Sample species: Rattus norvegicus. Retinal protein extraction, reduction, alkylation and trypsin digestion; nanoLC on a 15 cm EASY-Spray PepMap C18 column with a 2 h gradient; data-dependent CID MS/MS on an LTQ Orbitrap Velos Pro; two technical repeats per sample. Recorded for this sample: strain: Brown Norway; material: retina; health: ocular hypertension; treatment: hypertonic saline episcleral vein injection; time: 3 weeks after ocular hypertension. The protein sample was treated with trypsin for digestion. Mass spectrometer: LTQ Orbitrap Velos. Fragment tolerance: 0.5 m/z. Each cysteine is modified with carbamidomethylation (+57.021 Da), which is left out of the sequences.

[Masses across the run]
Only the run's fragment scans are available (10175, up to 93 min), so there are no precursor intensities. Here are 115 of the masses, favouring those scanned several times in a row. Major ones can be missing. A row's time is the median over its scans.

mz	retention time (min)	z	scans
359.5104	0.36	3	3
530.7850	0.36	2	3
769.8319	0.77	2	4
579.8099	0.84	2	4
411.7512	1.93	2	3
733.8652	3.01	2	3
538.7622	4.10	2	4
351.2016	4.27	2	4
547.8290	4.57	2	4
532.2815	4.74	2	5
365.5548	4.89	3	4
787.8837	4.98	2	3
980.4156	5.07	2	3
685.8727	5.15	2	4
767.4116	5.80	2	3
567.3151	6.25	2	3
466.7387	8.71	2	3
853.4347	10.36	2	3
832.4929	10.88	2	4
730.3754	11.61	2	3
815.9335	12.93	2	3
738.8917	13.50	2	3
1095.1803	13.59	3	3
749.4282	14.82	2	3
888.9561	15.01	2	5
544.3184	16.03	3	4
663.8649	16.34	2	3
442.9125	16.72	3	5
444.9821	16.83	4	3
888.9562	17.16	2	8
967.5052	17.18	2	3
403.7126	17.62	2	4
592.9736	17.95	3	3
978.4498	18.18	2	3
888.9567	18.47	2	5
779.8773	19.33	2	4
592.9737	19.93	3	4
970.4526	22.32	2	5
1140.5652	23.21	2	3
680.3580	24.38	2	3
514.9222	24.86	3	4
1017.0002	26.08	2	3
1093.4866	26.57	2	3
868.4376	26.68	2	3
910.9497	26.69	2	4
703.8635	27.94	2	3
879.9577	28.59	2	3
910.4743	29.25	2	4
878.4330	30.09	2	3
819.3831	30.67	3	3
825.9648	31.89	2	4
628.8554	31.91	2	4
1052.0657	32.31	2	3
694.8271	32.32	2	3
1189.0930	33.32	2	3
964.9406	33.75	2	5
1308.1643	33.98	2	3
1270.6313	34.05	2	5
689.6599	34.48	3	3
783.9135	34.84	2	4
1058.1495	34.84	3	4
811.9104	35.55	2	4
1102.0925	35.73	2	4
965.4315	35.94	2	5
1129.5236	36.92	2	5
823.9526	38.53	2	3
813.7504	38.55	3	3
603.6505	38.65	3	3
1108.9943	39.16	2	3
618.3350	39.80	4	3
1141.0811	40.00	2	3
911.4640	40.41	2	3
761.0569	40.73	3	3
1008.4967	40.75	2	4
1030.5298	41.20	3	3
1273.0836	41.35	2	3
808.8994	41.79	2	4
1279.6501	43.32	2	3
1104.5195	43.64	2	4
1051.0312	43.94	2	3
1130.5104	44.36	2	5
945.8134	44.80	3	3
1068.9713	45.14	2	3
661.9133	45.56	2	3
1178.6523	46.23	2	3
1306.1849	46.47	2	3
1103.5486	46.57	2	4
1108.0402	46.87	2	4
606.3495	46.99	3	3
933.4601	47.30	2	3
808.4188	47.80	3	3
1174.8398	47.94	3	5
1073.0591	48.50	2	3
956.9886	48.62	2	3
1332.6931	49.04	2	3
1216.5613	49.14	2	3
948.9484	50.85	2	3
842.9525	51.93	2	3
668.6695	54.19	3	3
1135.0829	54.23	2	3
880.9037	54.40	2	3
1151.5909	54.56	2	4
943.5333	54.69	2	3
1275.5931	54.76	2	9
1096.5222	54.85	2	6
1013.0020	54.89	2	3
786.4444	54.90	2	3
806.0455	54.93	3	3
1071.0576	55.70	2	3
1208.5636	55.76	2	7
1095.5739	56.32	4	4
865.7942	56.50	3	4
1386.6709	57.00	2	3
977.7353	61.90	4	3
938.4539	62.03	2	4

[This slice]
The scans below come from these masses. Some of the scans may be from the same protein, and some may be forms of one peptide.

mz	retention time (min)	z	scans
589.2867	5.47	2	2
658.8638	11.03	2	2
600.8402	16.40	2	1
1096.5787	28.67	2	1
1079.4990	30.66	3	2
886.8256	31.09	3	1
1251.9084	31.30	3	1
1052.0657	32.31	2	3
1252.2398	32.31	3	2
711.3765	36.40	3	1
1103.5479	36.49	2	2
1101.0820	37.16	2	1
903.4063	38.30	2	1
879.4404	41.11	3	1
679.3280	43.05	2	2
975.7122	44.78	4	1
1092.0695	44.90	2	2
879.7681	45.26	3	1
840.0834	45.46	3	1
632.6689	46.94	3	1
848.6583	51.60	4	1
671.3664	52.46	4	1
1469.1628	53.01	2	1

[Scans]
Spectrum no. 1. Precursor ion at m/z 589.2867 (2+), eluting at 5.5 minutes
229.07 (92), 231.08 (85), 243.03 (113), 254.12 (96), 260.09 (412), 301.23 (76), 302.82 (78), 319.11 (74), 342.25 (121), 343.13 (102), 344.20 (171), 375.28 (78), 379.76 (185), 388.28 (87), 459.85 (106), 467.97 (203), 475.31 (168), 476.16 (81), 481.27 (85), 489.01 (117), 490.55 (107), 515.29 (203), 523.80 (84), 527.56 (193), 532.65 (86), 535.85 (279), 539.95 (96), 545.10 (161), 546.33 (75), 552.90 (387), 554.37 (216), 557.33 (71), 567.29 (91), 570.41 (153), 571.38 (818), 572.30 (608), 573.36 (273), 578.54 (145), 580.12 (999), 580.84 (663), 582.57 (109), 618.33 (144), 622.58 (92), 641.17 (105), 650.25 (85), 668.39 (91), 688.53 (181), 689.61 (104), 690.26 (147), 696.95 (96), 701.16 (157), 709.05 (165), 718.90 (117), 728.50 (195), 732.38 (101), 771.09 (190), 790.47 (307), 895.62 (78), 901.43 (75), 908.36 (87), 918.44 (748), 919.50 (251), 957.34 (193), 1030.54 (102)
Candidate peptides:
1. MQQTAQDTVR | 99%
Source protein: RCG57728, isoform CRA_a (Bbip1, A6JHW9)
Labelled peaks: 580.12 = precursor-H2O(2+); 918.44 = y8; 260.09 = b2; 790.47 = y7; 919.50 = y8 iso1; 618.33 = y5; 243.03 = b2-NH3; 459.85 = y8(2+); 388.28 = b3; 523.80 = y9(2+); 375.28 = y3; 901.43 = y8-NH3

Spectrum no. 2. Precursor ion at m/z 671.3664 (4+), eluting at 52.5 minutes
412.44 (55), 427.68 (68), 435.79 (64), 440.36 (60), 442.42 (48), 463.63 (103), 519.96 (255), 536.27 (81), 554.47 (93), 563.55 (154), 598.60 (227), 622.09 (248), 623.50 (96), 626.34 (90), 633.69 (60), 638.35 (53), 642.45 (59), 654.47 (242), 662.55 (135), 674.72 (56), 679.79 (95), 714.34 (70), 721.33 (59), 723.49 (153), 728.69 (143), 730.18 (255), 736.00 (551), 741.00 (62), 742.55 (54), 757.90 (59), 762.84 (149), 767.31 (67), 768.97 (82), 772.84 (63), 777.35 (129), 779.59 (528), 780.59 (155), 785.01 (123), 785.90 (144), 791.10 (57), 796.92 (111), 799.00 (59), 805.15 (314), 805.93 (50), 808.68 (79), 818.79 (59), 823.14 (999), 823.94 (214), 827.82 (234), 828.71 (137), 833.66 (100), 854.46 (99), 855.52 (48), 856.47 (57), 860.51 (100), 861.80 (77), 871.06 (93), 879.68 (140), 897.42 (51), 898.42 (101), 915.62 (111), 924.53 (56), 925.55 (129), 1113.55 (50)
Candidate peptides:
1. AIEKLAVEALSSLDGDLSGRYYALK | 99%
Source protein: Creatine kinase B-type (Ckb, P07335)
Labelled peaks: 823.14 = y15(2+); 736.00 = y13(2+); 779.59 = y14(2+); 519.96 = b10(2+) or y14(3+); 622.09 = y11(2+); 654.47 = b13-H2O(2+); 563.55 = b11(2+); 879.68 = y16(2+); 925.55 = b9; 833.66 = y23(3+); 854.46 = b8; 679.79 = y12(2+); 626.34 = b6; 435.79 = y7(2+); 442.42 = b4; 855.52 = b8 iso1

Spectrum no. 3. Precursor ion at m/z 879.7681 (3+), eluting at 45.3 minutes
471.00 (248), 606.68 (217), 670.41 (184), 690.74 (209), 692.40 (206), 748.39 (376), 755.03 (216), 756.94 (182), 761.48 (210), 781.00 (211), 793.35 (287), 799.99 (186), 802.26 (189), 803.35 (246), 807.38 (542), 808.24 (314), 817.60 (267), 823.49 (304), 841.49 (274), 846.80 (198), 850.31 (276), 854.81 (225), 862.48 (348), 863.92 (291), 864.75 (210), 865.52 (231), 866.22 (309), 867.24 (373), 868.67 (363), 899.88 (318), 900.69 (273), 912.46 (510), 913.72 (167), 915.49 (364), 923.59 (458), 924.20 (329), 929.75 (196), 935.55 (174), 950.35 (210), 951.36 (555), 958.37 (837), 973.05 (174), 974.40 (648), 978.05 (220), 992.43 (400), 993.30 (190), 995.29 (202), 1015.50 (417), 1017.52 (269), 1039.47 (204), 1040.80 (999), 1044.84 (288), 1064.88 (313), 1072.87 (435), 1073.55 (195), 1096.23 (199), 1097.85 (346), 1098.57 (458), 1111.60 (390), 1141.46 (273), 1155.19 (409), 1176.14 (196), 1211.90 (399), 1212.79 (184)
Candidate peptides:
1. GIWHNDN[Deamidated]KTFLVWINEEDHLR | 50%
2. GIWHN[Deamidated]DNKTFLVWINEEDHLR | 5%
Positional isomers that this scan does not fully resolve.
Source protein: Creatine kinase B-type (Ckb, P07335), if the peptide is right
Labelled peaks, taking the likeliest candidate: 958.37 = y15(2+); 807.38 = b13(2+); 912.46 = y7; 1072.87 = y17(2+); 1015.50 = y16(2+); 863.92 = b14(2+); 1141.46 = y18(2+)

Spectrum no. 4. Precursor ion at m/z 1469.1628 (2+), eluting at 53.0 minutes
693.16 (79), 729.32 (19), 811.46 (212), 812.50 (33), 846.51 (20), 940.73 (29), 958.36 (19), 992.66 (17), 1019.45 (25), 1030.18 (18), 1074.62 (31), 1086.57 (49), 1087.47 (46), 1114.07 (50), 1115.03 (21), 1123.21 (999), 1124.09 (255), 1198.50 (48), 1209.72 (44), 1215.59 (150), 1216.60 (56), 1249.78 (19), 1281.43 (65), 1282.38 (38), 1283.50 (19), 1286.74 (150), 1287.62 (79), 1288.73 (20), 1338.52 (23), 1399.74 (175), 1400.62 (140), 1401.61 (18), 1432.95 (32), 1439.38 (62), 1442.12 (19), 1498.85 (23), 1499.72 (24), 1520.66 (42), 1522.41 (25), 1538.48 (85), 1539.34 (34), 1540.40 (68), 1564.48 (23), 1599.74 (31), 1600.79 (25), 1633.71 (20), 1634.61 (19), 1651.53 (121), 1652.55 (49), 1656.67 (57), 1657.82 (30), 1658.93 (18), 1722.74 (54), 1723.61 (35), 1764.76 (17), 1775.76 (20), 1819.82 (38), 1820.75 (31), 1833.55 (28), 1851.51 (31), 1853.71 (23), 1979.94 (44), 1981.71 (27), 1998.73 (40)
Candidate peptides:
1. CCAEGDPPACYGTVLAEFQPLVEEPK | 99%
Source protein: Albumin (Alb, P02770)
Labelled peaks: 1123.21 = y20(2+); 811.46 = y7; 1399.74 = y12; 1286.74 = y11; 1215.59 = y10; 1400.62 = y12 iso1; 1651.53 = b15; 1538.48 = b14; 1287.62 = y11 iso1; 693.16 = b6; 1281.43 = b11; 1439.38 = b13; 1216.60 = y10 iso1; 1722.74 = b16; 1114.07 = y20-H2O(2+); 1652.55 = b15 iso1; 1086.57 = y9; 1198.50 = y10-NH3; 1979.94 = y17; 1520.66 = b14-H2O; 1998.73 = b18; 1819.82 = y16; 1282.38 = b11 iso1; 1723.61 = b16 iso1; 1539.34 = b14 iso1; 812.50 = y7 iso1; 1074.62 = y19(2+); 1599.74 = y14; 1820.75 = y16 iso1; 1981.71 = b18-NH3; 1600.79 = y14 iso1; 1499.72 = y13 iso1; 1338.52 = b12; 1498.85 = y13; 1633.71 = b15-H2O; 958.36 = b9

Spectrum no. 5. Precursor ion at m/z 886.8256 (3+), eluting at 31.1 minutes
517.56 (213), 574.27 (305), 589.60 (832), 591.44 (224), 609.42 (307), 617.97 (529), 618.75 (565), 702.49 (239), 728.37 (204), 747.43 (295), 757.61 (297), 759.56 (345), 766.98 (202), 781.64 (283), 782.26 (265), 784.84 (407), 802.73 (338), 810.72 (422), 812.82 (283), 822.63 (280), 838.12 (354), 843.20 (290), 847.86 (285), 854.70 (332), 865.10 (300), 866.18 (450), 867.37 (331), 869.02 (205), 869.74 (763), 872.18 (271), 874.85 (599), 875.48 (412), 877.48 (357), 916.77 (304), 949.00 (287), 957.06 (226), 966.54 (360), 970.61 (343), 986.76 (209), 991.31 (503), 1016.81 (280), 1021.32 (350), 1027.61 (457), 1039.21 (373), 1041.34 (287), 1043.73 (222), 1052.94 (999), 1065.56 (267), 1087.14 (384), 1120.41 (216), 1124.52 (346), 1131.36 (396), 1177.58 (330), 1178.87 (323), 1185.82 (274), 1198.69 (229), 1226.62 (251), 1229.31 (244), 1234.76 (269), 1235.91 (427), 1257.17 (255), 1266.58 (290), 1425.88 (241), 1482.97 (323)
Candidate peptides:
1. NSDRTPLVSVLLEGPPHSGKTALAAK | 90%
Source protein: Vesicle-fusing ATPase (Nsf, Q9QUL6)
Labelled peaks: 589.60 = y12(2+); 617.97 = y13(2+); 759.56 = y8; 970.61 = b9; 1177.58 = y12; 574.27 = b5 or y6; 1185.82 = b23(2+); 1234.76 = y13; 1257.17 = b25(2+); 1229.31 = y24(2+); 702.49 = y7; 1120.41 = b22-H2O(2+)

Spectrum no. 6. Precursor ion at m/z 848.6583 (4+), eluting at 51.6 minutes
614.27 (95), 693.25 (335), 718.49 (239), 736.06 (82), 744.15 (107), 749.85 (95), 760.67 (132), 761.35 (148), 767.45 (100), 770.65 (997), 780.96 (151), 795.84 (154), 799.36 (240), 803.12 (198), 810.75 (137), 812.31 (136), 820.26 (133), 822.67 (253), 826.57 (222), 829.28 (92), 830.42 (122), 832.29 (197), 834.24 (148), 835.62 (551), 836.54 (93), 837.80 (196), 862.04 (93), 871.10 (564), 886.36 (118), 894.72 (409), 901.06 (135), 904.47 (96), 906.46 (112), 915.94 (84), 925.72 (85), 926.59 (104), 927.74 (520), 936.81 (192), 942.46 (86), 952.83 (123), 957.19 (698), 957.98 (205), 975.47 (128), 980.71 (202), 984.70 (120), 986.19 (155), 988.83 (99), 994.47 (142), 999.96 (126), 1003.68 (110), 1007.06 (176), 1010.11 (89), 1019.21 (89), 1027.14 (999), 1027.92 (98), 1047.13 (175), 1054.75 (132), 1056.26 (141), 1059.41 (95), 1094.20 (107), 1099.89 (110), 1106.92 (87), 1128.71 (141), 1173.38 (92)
Candidate peptides:
1. CCAEGDPPACYGTVLAEFQPLVEEPKNLVK | 90%
Source protein: Albumin (Alb, P02770)
Labelled peaks: 871.10 = y15(2+); 835.62 = y14(2+); 927.74 = y16(2+); 693.25 = b6; 826.57 = b15(2+); 1056.26 = y19(2+); 999.96 = b18(2+); 926.59 = b17(2+); 862.04 = b16(2+) or y15-H2O(2+)

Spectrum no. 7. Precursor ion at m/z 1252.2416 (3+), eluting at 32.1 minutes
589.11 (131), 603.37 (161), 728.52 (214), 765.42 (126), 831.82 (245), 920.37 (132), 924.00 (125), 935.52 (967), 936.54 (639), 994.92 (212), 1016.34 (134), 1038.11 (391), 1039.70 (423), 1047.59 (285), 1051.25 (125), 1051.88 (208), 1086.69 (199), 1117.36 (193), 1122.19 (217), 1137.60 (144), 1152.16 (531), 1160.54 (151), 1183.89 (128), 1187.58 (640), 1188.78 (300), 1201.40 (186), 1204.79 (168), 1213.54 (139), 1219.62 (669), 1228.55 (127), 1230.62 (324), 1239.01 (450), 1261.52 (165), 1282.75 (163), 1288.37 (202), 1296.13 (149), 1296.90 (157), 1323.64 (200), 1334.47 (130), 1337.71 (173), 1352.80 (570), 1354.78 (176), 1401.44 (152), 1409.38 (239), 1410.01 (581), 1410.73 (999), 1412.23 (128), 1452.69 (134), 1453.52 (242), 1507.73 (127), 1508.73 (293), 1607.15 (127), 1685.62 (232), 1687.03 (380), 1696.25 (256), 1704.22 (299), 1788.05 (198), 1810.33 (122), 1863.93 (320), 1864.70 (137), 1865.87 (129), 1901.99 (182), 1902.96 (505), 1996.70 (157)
Candidate peptides:
1. HGGYQPSDEHKTDLNPDNLQGGDDLDPNYVLSSR at M+1 | 75%
2. HGGYQPSDEHKTDLNPDNLQGGDDLDPN[Deamidated]YVLSSR | 5%
Either deamidation, or the instrument picked a heavier isotope.
Source protein: Creatine kinase B-type (Ckb, P07335), if the peptide is right
Labelled peaks, taking the likeliest candidate: 935.52 = y8; 1187.58 = y32(3+); 936.54 = y8 iso1; 1410.01 = b26(2+); 1352.80 = b25(2+); 1239.01 = b23(2+); 1038.11 = y19(2+); 1323.64 = y24(2+); 1337.71 = b12; 1261.52 = y11-NH3; 1296.13 = b24(2+); 1452.69 = b13; 1507.73 = y14; 1051.25 = b19-H2O(2+)

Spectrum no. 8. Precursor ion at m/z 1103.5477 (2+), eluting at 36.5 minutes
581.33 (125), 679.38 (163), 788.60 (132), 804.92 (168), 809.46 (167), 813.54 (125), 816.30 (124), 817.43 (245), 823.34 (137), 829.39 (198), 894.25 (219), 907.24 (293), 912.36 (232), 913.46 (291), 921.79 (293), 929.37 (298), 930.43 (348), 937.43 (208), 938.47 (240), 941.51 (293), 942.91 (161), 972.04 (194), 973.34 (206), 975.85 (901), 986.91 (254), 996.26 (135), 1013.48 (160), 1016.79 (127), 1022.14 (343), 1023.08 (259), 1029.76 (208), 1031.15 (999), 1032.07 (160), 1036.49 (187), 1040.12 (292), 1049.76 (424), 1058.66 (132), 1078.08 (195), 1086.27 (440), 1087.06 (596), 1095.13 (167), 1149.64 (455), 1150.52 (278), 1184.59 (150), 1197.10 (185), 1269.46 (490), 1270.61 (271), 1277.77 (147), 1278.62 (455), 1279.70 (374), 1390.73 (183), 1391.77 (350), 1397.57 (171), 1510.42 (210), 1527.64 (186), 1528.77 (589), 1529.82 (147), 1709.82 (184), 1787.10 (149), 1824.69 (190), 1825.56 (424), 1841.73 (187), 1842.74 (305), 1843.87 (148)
Candidate peptides:
1. CPYEEHIKLVQEVTDFAK | 99%
Source protein: Albumin (Alb, P02770)
Labelled peaks: 1269.46 = b10; 1149.64 = y10; 929.37 = b7; 1150.52 = y10 iso1; 1270.61 = b10 iso1; 937.43 = y8; 1841.73 = b15; 1036.49 = y9; 1527.64 = y13; 1709.82 = b14-NH3; 1390.73 = y12; 1397.57 = b11; 809.46 = y7; 679.38 = b5; 1277.77 = y11; 581.33 = y5; 813.54 = b13(2+); 816.30 = b6

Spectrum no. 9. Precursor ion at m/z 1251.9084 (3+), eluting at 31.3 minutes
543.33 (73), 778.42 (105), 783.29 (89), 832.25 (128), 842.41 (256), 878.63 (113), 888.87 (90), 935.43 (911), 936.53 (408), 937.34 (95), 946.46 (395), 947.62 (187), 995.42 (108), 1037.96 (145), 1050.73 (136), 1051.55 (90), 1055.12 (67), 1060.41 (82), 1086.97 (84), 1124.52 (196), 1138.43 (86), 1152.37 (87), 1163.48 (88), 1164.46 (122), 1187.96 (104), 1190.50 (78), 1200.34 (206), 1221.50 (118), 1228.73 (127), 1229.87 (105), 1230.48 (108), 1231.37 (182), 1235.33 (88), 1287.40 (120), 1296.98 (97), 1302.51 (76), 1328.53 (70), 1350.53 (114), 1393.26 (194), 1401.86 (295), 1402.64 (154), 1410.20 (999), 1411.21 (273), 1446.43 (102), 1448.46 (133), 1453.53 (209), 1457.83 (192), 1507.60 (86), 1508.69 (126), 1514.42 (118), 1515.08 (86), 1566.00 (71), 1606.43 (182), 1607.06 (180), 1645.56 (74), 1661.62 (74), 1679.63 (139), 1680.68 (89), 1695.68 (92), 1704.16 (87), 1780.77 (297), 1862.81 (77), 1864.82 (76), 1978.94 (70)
Candidate peptides:
1. HGGYQPSDEHKTDLNPDNLQGGDDLDPNYVLSSR | 90%
Source protein: Creatine kinase B-type (Ckb, P07335)
Labelled peaks: 1410.20 = b26(2+); 935.43 = y8; 936.53 = y8 iso1; 946.46 = b17(2+); 1780.77 = y32(2+); 842.41 = b8; 1606.43 = y29(2+); 1037.96 = y19(2+); 1679.63 = b15; 1514.42 = y27(2+); 888.87 = b16(2+); 1680.68 = b15 iso1; 783.29 = b14(2+); 1163.48 = y10; 1152.37 = b21(2+); 1507.60 = y14; 1060.41 = b19(2+); 1862.81 = y17

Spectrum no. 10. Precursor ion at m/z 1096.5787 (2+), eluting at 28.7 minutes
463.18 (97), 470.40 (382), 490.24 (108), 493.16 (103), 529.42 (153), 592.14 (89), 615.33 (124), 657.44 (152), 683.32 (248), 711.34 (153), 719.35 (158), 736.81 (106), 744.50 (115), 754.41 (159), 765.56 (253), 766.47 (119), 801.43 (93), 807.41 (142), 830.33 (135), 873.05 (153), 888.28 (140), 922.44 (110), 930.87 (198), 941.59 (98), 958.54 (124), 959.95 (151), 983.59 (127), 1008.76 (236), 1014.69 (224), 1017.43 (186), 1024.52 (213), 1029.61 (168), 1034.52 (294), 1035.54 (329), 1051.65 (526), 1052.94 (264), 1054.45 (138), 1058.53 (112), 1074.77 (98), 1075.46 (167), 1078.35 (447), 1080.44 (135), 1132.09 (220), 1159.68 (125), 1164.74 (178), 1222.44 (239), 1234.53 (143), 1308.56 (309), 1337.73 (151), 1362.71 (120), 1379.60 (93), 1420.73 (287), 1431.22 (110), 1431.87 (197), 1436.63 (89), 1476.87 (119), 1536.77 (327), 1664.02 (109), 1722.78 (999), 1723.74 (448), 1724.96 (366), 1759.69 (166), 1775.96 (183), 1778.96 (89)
Candidate peptides:
1. TGKEIKDYVEAQSGTDPLLK | 90%
Source protein: Guanine nucleotide-binding protein subunit gamma (Gngt2, A6HIB3)
Labelled peaks: 1722.78 = b16; 1723.74 = b16 iso1; 470.40 = y4; 1034.52 = b9; 1420.73 = y13; 1029.61 = y10; 754.41 = b7-H2O; 529.42 = b5; 657.44 = b6; 1234.53 = b11; 830.33 = y8; 958.54 = y9; 1362.71 = b12; 744.50 = a7; 941.59 = y9-NH3

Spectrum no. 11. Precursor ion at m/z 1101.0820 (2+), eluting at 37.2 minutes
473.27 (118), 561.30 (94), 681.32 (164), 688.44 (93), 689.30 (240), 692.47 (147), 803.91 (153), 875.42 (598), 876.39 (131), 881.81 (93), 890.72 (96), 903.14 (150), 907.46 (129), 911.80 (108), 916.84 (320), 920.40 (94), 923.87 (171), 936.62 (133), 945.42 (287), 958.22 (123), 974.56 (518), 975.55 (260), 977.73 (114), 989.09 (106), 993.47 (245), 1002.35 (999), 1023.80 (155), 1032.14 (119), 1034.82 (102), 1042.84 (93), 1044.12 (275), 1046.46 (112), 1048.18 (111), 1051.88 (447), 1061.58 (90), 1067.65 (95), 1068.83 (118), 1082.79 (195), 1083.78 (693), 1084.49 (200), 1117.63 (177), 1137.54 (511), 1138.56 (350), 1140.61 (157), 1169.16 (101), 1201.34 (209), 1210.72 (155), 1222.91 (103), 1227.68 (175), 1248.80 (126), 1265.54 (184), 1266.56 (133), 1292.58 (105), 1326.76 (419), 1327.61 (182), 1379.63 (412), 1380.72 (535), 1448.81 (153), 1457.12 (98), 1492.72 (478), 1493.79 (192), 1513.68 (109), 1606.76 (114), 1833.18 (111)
Candidate peptides:
1. VVNGPEILNKYVGESEANIR | 99%
Source protein: Vesicle-fusing ATPase (Nsf, Q9QUL6)
Labelled peaks: 1002.35 = y18(2+); 875.42 = y8; 974.56 = y9; 1137.54 = y10; 1492.72 = y13; 1051.88 = y19(2+); 1326.76 = b12; 1379.63 = y12; 1138.56 = y10 iso1; 916.84 = y16(2+); 975.55 = y9 iso1; 689.30 = y6; 1493.79 = y13 iso1; 1265.54 = y11; 1327.61 = b12 iso1; 1227.68 = b11; 681.32 = a7 or y12-H2O(2+); 1210.72 = b11-NH3; 692.47 = b13(2+) or b7-NH3; 1266.56 = y11 iso1; 936.62 = b9; 876.39 = y8 iso1; 473.27 = y4

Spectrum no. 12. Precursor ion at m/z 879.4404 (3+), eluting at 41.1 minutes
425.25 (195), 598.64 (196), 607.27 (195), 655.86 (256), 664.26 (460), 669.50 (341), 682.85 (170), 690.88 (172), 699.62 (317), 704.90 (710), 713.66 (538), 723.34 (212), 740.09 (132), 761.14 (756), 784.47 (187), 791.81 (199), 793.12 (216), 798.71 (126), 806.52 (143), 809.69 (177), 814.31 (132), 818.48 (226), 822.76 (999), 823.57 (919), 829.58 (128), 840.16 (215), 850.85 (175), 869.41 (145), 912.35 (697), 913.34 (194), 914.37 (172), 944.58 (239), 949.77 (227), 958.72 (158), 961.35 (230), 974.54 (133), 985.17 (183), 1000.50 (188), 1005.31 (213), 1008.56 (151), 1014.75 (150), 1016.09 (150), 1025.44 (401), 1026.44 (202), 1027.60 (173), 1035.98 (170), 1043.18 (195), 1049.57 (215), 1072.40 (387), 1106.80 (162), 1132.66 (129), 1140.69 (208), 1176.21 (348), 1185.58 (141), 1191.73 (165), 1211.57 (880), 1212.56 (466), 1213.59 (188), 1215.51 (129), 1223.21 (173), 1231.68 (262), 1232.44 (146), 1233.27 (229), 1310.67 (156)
Candidate peptides:
1. GIWHNDNKTFLVWINEEDHLR | 99%
Source protein: Creatine kinase B-type (Ckb, P07335)
Labelled peaks: 822.76 = y19(3+); 1211.57 = y9; 761.14 = y18(3+); 912.35 = y7; 713.66 = b12(2+); 1212.56 = y9 iso1; 664.26 = b11(2+); 1025.44 = y8; 1072.40 = y17(2+); 669.50 = y5; 699.62 = b17(3+); 1231.68 = b20(2+); 655.86 = y10(2+); 723.34 = b6; 1140.69 = y18(2+); 1026.44 = y8 iso1; 607.27 = b10(2+); 425.25 = y3; 913.34 = y7 iso1; 1106.80 = b18(2+); 1310.67 = y10; 806.52 = b13(2+)

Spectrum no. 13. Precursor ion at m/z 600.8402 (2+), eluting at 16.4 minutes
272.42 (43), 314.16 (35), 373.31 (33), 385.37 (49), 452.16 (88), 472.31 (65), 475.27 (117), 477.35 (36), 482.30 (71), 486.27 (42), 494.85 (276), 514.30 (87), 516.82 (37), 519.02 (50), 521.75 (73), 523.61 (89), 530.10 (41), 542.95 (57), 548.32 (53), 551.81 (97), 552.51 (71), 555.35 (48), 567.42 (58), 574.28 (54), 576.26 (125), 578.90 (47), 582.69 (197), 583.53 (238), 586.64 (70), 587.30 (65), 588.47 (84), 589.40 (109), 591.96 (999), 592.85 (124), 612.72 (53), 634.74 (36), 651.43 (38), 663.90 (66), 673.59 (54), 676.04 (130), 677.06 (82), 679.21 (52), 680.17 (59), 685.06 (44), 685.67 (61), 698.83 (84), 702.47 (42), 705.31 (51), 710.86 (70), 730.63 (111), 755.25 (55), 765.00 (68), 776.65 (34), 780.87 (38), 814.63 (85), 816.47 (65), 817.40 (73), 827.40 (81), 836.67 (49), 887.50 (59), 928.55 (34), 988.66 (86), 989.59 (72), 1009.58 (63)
Candidate peptides:
1. VLTANLNTQAR | 99%
Source protein: BTB/POZ domain-containing protein 8 (Btbd8, D4A0X3)
Labelled peaks: 591.96 = precursor-H2O(2+); 494.85 = y9(2+); 475.27 = y4; 589.40 = y5; 988.66 = y9; 827.40 = b8; 482.30 = b5-NH3; 816.47 = y7; 1009.58 = b10-NH3; 887.50 = y8; 385.37 = b4; 702.47 = y6; 314.16 = b3

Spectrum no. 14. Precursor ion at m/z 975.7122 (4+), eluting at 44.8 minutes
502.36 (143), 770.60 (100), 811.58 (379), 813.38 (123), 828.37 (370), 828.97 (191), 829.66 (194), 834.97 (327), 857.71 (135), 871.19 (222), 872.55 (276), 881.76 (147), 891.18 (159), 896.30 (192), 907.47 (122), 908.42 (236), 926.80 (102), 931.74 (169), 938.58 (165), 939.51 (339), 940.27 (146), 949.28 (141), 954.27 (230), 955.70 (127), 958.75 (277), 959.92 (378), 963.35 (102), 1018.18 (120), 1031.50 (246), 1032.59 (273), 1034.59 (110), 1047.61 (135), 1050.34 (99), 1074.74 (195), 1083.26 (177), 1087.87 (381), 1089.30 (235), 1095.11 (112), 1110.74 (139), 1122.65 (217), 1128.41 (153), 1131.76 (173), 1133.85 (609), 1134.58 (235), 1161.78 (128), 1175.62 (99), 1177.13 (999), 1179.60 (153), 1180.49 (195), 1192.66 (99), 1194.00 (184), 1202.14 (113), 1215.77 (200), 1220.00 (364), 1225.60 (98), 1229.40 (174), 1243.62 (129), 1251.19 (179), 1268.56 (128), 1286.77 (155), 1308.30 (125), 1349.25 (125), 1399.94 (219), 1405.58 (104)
Compared with scan 4, the neutral mass is about 962.51 Da heavier. Shared peaks include that scan's y7, y10, y11, y12 and y19(2+).
Candidate peptides:
1. KYEATLEKCCAEGDPPACYGTVLAEFQPLVEEPK | 90%
Source protein: Albumin (Alb, P02770)
Labelled peaks: 1133.85 = b30(3+); 811.58 = y7; 828.37 = b14(2+); 1220.00 = b32(3+); 939.51 = y8; 1399.94 = y12; 1122.65 = b19(2+); 1215.77 = y10; 1074.74 = y19(2+); 1251.19 = b22(2+); 1286.77 = y11; 502.36 = y4

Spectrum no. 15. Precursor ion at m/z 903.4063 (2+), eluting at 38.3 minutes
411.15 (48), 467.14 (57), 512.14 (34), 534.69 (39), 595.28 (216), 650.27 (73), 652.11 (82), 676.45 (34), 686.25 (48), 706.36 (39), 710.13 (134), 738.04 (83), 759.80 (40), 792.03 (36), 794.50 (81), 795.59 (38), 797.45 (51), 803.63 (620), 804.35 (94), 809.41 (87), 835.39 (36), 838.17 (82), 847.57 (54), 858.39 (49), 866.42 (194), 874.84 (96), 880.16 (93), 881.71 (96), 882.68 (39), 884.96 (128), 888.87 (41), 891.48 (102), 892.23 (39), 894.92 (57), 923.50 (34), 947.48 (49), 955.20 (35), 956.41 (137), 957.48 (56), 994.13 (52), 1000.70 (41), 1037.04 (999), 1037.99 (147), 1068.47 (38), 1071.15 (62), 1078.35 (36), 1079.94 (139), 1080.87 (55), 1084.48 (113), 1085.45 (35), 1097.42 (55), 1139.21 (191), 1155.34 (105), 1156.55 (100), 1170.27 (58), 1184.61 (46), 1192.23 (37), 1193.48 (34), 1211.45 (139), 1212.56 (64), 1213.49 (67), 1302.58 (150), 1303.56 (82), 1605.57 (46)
Candidate peptides:
1. TVMGDFAQFVDKCCK | 99%
Source protein: Albumin (Alb, P02770)
Labelled peaks: 803.63 = y13(2+); 595.28 = y4; 1302.58 = y10; 1211.45 = b11; 956.41 = y7; 710.13 = y5; 1084.48 = y8; 809.41 = y6; 738.04 = y12(2+); 1303.56 = y10 iso1; 652.11 = y10(2+); 794.50 = y13-H2O(2+); 1212.56 = b11 iso1; 467.14 = y3; 957.48 = y7 iso1; 1605.57 = y13; 1068.47 = a10; 1085.45 = y8 iso1

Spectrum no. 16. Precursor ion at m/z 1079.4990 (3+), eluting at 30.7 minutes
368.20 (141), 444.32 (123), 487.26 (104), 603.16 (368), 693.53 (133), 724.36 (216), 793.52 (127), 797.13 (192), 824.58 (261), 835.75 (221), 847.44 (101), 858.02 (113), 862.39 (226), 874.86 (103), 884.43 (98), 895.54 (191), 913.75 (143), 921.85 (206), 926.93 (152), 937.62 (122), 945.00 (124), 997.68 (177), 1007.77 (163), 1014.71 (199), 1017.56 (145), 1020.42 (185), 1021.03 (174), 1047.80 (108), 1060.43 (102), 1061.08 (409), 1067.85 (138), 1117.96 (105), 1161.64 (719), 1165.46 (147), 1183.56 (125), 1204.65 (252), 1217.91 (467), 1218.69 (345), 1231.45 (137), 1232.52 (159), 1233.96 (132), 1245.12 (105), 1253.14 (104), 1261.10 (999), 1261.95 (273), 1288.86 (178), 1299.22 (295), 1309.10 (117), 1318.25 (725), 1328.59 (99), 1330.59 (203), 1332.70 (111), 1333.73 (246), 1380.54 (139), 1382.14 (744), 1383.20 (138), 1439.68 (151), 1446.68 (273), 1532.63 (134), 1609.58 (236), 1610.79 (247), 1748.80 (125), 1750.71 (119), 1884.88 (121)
Candidate peptides:
1. CPTDELSLSNCAVVNEKDYQSGQHVMVR | 90%
Source protein: Vesicle-fusing ATPase (Nsf, Q9QUL6)
Labelled peaks: 1261.10 = y22(2+); 1382.14 = y24(2+); 1217.91 = y21(2+); 603.16 = b5; 1204.65 = y10; 724.36 = y12(2+) or b13(2+); 921.85 = y24(3+); 1330.59 = b12-H2O; 1439.68 = y25(2+); 945.00 = y16(2+) or b25(3+); 1117.96 = y19(2+); 487.26 = y4-NH3; 1060.43 = y18(2+)

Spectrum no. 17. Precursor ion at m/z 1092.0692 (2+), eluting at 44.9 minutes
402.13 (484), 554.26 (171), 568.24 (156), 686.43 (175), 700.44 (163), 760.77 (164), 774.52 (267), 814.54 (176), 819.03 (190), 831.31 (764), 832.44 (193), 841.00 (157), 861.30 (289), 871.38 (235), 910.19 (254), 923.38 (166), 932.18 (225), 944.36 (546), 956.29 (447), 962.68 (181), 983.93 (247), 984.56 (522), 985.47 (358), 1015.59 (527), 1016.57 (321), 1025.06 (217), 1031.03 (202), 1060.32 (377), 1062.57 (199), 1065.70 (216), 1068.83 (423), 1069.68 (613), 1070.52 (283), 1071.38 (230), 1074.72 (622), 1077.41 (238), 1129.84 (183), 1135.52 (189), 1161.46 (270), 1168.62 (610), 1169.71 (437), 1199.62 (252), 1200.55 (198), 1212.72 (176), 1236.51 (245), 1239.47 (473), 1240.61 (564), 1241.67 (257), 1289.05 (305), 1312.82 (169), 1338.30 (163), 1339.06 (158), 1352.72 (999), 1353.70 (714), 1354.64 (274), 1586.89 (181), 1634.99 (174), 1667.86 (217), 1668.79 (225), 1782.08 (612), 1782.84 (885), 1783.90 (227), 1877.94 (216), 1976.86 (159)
Candidate peptides:
1. MRYVASYLLAALGGNSNPSAK | 90%
Source protein: Large ribosomal subunit protein P2 (Rplp2, P02401)
Labelled peaks: 1352.72 = b12; 831.31 = y9; 1353.70 = b12 iso1; 1782.08 = b17; 1168.62 = b10; 944.36 = y10; 1015.59 = y11; 984.56 = b8; 402.13 = y4; 1239.47 = b11; 1169.71 = b10 iso1; 985.47 = b8 iso1; 1016.57 = y11 iso1; 774.52 = y8; 1199.62 = y13; 871.38 = b7; 1668.79 = b16 iso1; 1667.86 = b16; 1877.94 = y19-H2O; 1200.55 = y13 iso1; 832.44 = y9 iso1; 1312.82 = y14; 700.44 = y7-NH3

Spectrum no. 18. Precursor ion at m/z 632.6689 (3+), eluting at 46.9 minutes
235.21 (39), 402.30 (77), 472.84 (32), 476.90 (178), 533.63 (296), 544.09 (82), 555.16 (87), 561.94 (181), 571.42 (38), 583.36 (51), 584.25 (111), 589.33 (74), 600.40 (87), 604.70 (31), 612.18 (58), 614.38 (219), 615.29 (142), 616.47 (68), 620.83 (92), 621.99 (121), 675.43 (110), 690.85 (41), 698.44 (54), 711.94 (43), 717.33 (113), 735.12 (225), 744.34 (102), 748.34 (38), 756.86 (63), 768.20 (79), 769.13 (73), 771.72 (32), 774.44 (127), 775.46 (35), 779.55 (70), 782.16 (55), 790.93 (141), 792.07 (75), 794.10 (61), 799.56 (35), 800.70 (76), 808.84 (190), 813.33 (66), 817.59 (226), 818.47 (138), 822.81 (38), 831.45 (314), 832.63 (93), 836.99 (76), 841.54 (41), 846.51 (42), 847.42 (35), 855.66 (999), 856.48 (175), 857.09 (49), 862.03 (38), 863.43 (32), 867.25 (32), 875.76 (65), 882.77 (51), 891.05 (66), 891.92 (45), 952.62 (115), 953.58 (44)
Relative to scan 17, this peptide measures about 287.14 Da lighter. The peaks in common include scan 17's y4, y8 and y9. Moved by the same mass: scan 17's b7 to 584.25 (b5 here), b11 to 952.62 (b9 here).
Candidate peptides:
1. YVASYLLAALGGNSNPSAK | 99%
Source protein: Large ribosomal subunit protein P2 (Rplp2, P02401)
Labelled peaks: 831.45 = y9; 533.63 = b10(2+); 817.59 = y17(2+); 561.94 = b11(2+); 476.90 = b9(2+); 774.44 = y8; 952.62 = b9; 717.33 = y7; 584.25 = b5; 832.63 = y9 iso1; 600.40 = y13(2+); 544.09 = y12(2+); 402.30 = y4; 782.16 = y16(2+); 953.58 = b9 iso1; 235.21 = a2; 775.46 = y8 iso1; 472.84 = y10(2+)

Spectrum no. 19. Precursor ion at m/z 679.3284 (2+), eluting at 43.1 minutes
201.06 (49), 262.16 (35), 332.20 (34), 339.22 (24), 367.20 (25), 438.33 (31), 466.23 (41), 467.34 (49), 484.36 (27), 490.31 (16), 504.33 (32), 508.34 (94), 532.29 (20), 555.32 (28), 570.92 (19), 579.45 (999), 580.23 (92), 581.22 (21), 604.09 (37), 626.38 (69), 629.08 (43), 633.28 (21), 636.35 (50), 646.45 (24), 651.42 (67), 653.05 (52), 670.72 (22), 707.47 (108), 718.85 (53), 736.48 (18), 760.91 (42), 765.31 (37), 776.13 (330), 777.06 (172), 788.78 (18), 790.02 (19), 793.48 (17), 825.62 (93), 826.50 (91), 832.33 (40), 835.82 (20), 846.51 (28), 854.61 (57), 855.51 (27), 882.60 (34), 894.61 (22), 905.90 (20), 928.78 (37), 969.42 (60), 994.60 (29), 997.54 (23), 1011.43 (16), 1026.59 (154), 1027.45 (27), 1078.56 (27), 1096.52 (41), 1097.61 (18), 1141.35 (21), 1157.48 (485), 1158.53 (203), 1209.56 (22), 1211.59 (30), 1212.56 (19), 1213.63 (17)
Against scan 15, this peptide measures about 448.16 Da lighter. The peaks in common include scan 15's b11. Shifted by that mass: scan 15's y5 to 262.16 (y2 here), y7 to 508.34 (y4 here), y8 to 636.35 (y5 here), y10 to 854.61 (y7 here), y13 to 1157.48 (y10 here).
Candidate peptides:
1. TVMGDFAQFVDK | 99%
Source protein: Albumin (Alb, P02770)
Labelled peaks: 579.45 = y10(2+); 1157.48 = y10; 1158.53 = y10 iso1; 1026.59 = y9; 707.47 = y6; 508.34 = y4; 651.42 = b6; 854.61 = y7; 636.35 = y5; 201.06 = b2; 629.08 = y11(2+); 1096.52 = b10; 832.33 = b8-H2O; 262.16 = y2; 332.20 = b3; 504.33 = b5; 1211.59 = b11; 1078.56 = b10-H2O; 855.51 = y7 iso1; 1027.45 = y9 iso1; 997.54 = b9; 633.28 = b6-H2O; 1212.56 = b11 iso1; 1097.61 = b10 iso1

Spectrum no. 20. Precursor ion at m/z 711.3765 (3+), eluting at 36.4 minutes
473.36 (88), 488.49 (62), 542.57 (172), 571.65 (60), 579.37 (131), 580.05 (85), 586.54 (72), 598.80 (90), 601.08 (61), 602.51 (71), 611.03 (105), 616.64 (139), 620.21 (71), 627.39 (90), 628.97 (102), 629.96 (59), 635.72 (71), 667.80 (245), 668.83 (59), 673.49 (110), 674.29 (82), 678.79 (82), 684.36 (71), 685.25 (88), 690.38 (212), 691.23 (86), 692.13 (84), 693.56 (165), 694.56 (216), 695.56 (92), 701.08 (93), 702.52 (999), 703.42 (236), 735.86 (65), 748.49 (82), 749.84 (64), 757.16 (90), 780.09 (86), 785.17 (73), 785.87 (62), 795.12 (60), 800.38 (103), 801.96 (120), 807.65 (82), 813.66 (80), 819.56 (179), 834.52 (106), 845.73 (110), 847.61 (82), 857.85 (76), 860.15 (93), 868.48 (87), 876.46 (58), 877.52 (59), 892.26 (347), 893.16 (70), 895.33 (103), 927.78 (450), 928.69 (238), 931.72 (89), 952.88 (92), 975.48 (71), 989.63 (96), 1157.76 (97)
Candidate peptides:
1. MM[Oxidation]AN[Deamidated]GILKVPAINVNDSVTK | 60%
2. M[Oxidation]MAN[Deamidated]GILKVPAINVNDSVTK | 35%
Positional isomers that this scan does not fully resolve.
Source protein: Adenosylhomocysteinase (Ahcy, P10760)
Labelled peaks, taking the likeliest candidate: 927.78 = y18(2+); 892.26 = y17(2+); 579.37 = y11(2+); 834.52 = y16(2+); 628.97 = y12(2+) or b12(2+); 1157.76 = y11; 989.63 = y9; 748.49 = b7; 975.48 = b9; 488.49 = b9(2+)

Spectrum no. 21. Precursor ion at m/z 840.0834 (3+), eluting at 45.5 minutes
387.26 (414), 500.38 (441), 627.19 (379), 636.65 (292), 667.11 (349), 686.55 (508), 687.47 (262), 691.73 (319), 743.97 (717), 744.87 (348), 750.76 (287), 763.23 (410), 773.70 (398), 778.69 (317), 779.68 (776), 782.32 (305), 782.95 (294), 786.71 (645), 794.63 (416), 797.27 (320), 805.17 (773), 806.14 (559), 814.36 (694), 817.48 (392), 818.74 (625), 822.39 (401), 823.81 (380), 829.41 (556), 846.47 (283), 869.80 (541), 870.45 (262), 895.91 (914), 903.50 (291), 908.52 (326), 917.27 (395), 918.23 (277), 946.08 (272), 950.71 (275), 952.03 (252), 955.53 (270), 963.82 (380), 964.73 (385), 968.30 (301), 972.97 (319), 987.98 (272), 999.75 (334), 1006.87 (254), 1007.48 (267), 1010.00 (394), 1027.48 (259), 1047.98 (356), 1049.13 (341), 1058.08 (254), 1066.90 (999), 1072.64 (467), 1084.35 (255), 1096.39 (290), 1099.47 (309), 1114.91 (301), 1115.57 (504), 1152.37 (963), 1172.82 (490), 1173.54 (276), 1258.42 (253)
Candidate peptides:
1. TNCELYEKLGEYGFQN[Deamidated]AILVR | 85%
2. TNCELYEKLGEYGFQ[Deamidated]NAILVR | 5%
Positional isomers that this scan does not fully resolve.
Source protein: a variant or close relative of Albumin (Alb, P02770)
Labelled peaks, taking the likeliest candidate: 1066.90 = b18(2+); 1152.37 = y19(2+); 779.68 = b13(2+); 805.17 = y14(2+); 814.36 = y7; 869.80 = y15(2+); 686.55 = y6; 1172.82 = b20(2+); 500.38 = y4; 387.26 = y3; 917.27 = b15(2+); 1010.00 = b17(2+); 750.76 = b12(2+); 1007.48 = y17(2+); 687.47 = y6 iso1

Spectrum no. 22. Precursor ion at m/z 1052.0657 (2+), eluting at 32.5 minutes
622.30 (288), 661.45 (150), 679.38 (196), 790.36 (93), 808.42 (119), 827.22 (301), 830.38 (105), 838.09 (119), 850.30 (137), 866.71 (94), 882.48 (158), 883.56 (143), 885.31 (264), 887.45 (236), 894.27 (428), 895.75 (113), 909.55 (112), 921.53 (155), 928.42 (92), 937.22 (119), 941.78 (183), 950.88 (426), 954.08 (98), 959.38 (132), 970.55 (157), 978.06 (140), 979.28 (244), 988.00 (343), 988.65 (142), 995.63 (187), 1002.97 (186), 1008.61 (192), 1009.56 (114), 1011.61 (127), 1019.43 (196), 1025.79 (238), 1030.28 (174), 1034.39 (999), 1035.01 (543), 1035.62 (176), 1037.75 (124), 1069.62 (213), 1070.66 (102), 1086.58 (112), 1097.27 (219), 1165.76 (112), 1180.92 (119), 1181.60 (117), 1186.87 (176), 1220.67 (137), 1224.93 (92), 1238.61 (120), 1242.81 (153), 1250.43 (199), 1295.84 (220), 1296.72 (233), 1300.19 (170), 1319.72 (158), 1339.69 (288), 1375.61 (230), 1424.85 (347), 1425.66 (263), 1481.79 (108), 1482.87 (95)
Against scan 5, the neutral mass is about 555.34 Da lighter. Shared peaks include that scan's b9. Shifted by that mass: that scan's y12 to 622.30 (y6 here), y13 to 679.38 (y7 here).
Candidate peptides:
1. NSDRTPLVSVLLEGPPHSGK | 99%
Source protein: Vesicle-fusing ATPase (Nsf, Q9QUL6)
Labelled peaks: 1034.39 = y10; 894.27 = y17(2+); 950.88 = b18(2+); 1424.85 = b13; 622.30 = y6; 1425.66 = b13 iso1; 1295.84 = b12; 1069.62 = b10; 679.38 = y7; 1319.72 = y13; 970.55 = b9; 921.53 = y9; 1220.67 = y12; 808.42 = y8; 1165.76 = b11-NH3; 1481.79 = b14; 1070.66 = b10 iso1; 1482.87 = b14 iso1

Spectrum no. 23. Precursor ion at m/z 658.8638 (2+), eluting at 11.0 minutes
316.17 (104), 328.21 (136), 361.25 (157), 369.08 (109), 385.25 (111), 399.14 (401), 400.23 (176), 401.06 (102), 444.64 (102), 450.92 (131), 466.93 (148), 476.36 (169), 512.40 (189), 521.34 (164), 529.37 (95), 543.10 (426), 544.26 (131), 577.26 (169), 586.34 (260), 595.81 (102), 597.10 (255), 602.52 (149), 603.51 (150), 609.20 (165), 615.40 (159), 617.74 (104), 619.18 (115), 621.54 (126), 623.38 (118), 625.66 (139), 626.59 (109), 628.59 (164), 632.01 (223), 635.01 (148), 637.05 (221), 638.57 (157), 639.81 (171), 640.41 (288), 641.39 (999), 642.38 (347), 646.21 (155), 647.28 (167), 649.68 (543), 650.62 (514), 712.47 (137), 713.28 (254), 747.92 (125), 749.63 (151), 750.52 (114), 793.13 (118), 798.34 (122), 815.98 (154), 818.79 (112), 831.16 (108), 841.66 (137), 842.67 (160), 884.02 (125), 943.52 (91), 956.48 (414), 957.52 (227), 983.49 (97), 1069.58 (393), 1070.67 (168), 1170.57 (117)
Candidate peptides:
1. LRVSQQEDITK | 99%
Source protein: Inositol monophosphatase 1 (Impa1, P97697)
Labelled peaks: 649.68 = precursor-H2O(2+); 956.48 = b8; 1069.58 = b9; 957.52 = b8 iso1; 476.36 = y4; 1070.67 = b9 iso1; 361.25 = y3; 602.52 = y10(2+); 712.47 = b6; 841.66 = b7; 1170.57 = b10; 369.08 = b3

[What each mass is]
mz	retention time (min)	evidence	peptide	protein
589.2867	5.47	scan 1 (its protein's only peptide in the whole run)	MQQTAQDTVR	Bbip1 (rests on one peptide)
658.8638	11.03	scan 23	LRVSQQEDITK	Impa1
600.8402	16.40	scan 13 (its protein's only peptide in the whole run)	VLTANLNTQAR	Btbd8 (rests on one peptide)
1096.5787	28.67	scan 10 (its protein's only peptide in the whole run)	TGKEIKDYVEAQSGTDPLLK	Gngt2 (rests on one peptide)
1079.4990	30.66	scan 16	CPTDELSLSNCAVVNEKDYQSGQHVMVR	Nsf
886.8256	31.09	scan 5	NSDRTPLVSVLLEGPPHSGKTALAAK	Nsf
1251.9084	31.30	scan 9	HGGYQPSDEHKTDLNPDNLQGGDDLDPNYVLSSR	Ckb
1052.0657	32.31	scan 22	NSDRTPLVSVLLEGPPHSGK	Nsf
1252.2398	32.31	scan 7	HGGYQPSDEHKTDLNPDNLQGGDDLDPNYVLSSR at M+1 (uncertain)	Ckb, if the peptide is right
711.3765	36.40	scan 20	MM[Oxidation]AN[Deamidated]GILKVPAINVNDSVTK (site uncertain)	Ahcy
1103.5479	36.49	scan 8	CPYEEHIKLVQEVTDFAK	Alb
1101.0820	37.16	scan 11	VVNGPEILNKYVGESEANIR	Nsf
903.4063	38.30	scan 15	TVMGDFAQFVDKCCK	Alb
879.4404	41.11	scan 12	GIWHNDNKTFLVWINEEDHLR	Ckb
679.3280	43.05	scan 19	TVMGDFAQFVDK	Alb
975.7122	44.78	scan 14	KYEATLEKCCAEGDPPACYGTVLAEFQPLVEEPK	Alb
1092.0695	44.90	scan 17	MRYVASYLLAALGGNSNPSAK	Rplp2
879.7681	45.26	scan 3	GIWHNDN[Deamidated]KTFLVWINEEDHLR (uncertain)	Ckb, if the peptide is right
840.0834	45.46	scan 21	TNCELYEKLGEYGFQN[Deamidated]AILVR (site uncertain)	a variant or close relative of Alb
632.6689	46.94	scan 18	YVASYLLAALGGNSNPSAK	Rplp2
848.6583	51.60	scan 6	CCAEGDPPACYGTVLAEFQPLVEEPKNLVK	Alb
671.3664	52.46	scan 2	AIEKLAVEALSSLDGDLSGRYYALK	Ckb
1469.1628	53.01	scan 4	CCAEGDPPACYGTVLAEFQPLVEEPK	Alb

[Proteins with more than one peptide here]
- Scans 2, 9 and 12: 3 peptides of Creatine kinase B-type (Ckb, P07335). These scans cover residues 97-130, 153-177 and 216-236 of its 381 residues. Scans 3 and 7 may belong here too.
- Scans 4, 6, 8, 14, 15, 19 and 21: 7 peptides of Albumin (Alb, P02770) or of its close relatives.
- Scans 5, 11, 16 and 22: 4 peptides of Vesicle-fusing ATPase (Nsf, Q9QUL6). These scans cover residues 11-38, 284-303 and 530-555 of its 744 residues.
- Scans 17 and 18: 2 peptides of Large ribosomal subunit protein P2 (Rplp2, P02401). These scans cover residues 1-21 of its 115 residues.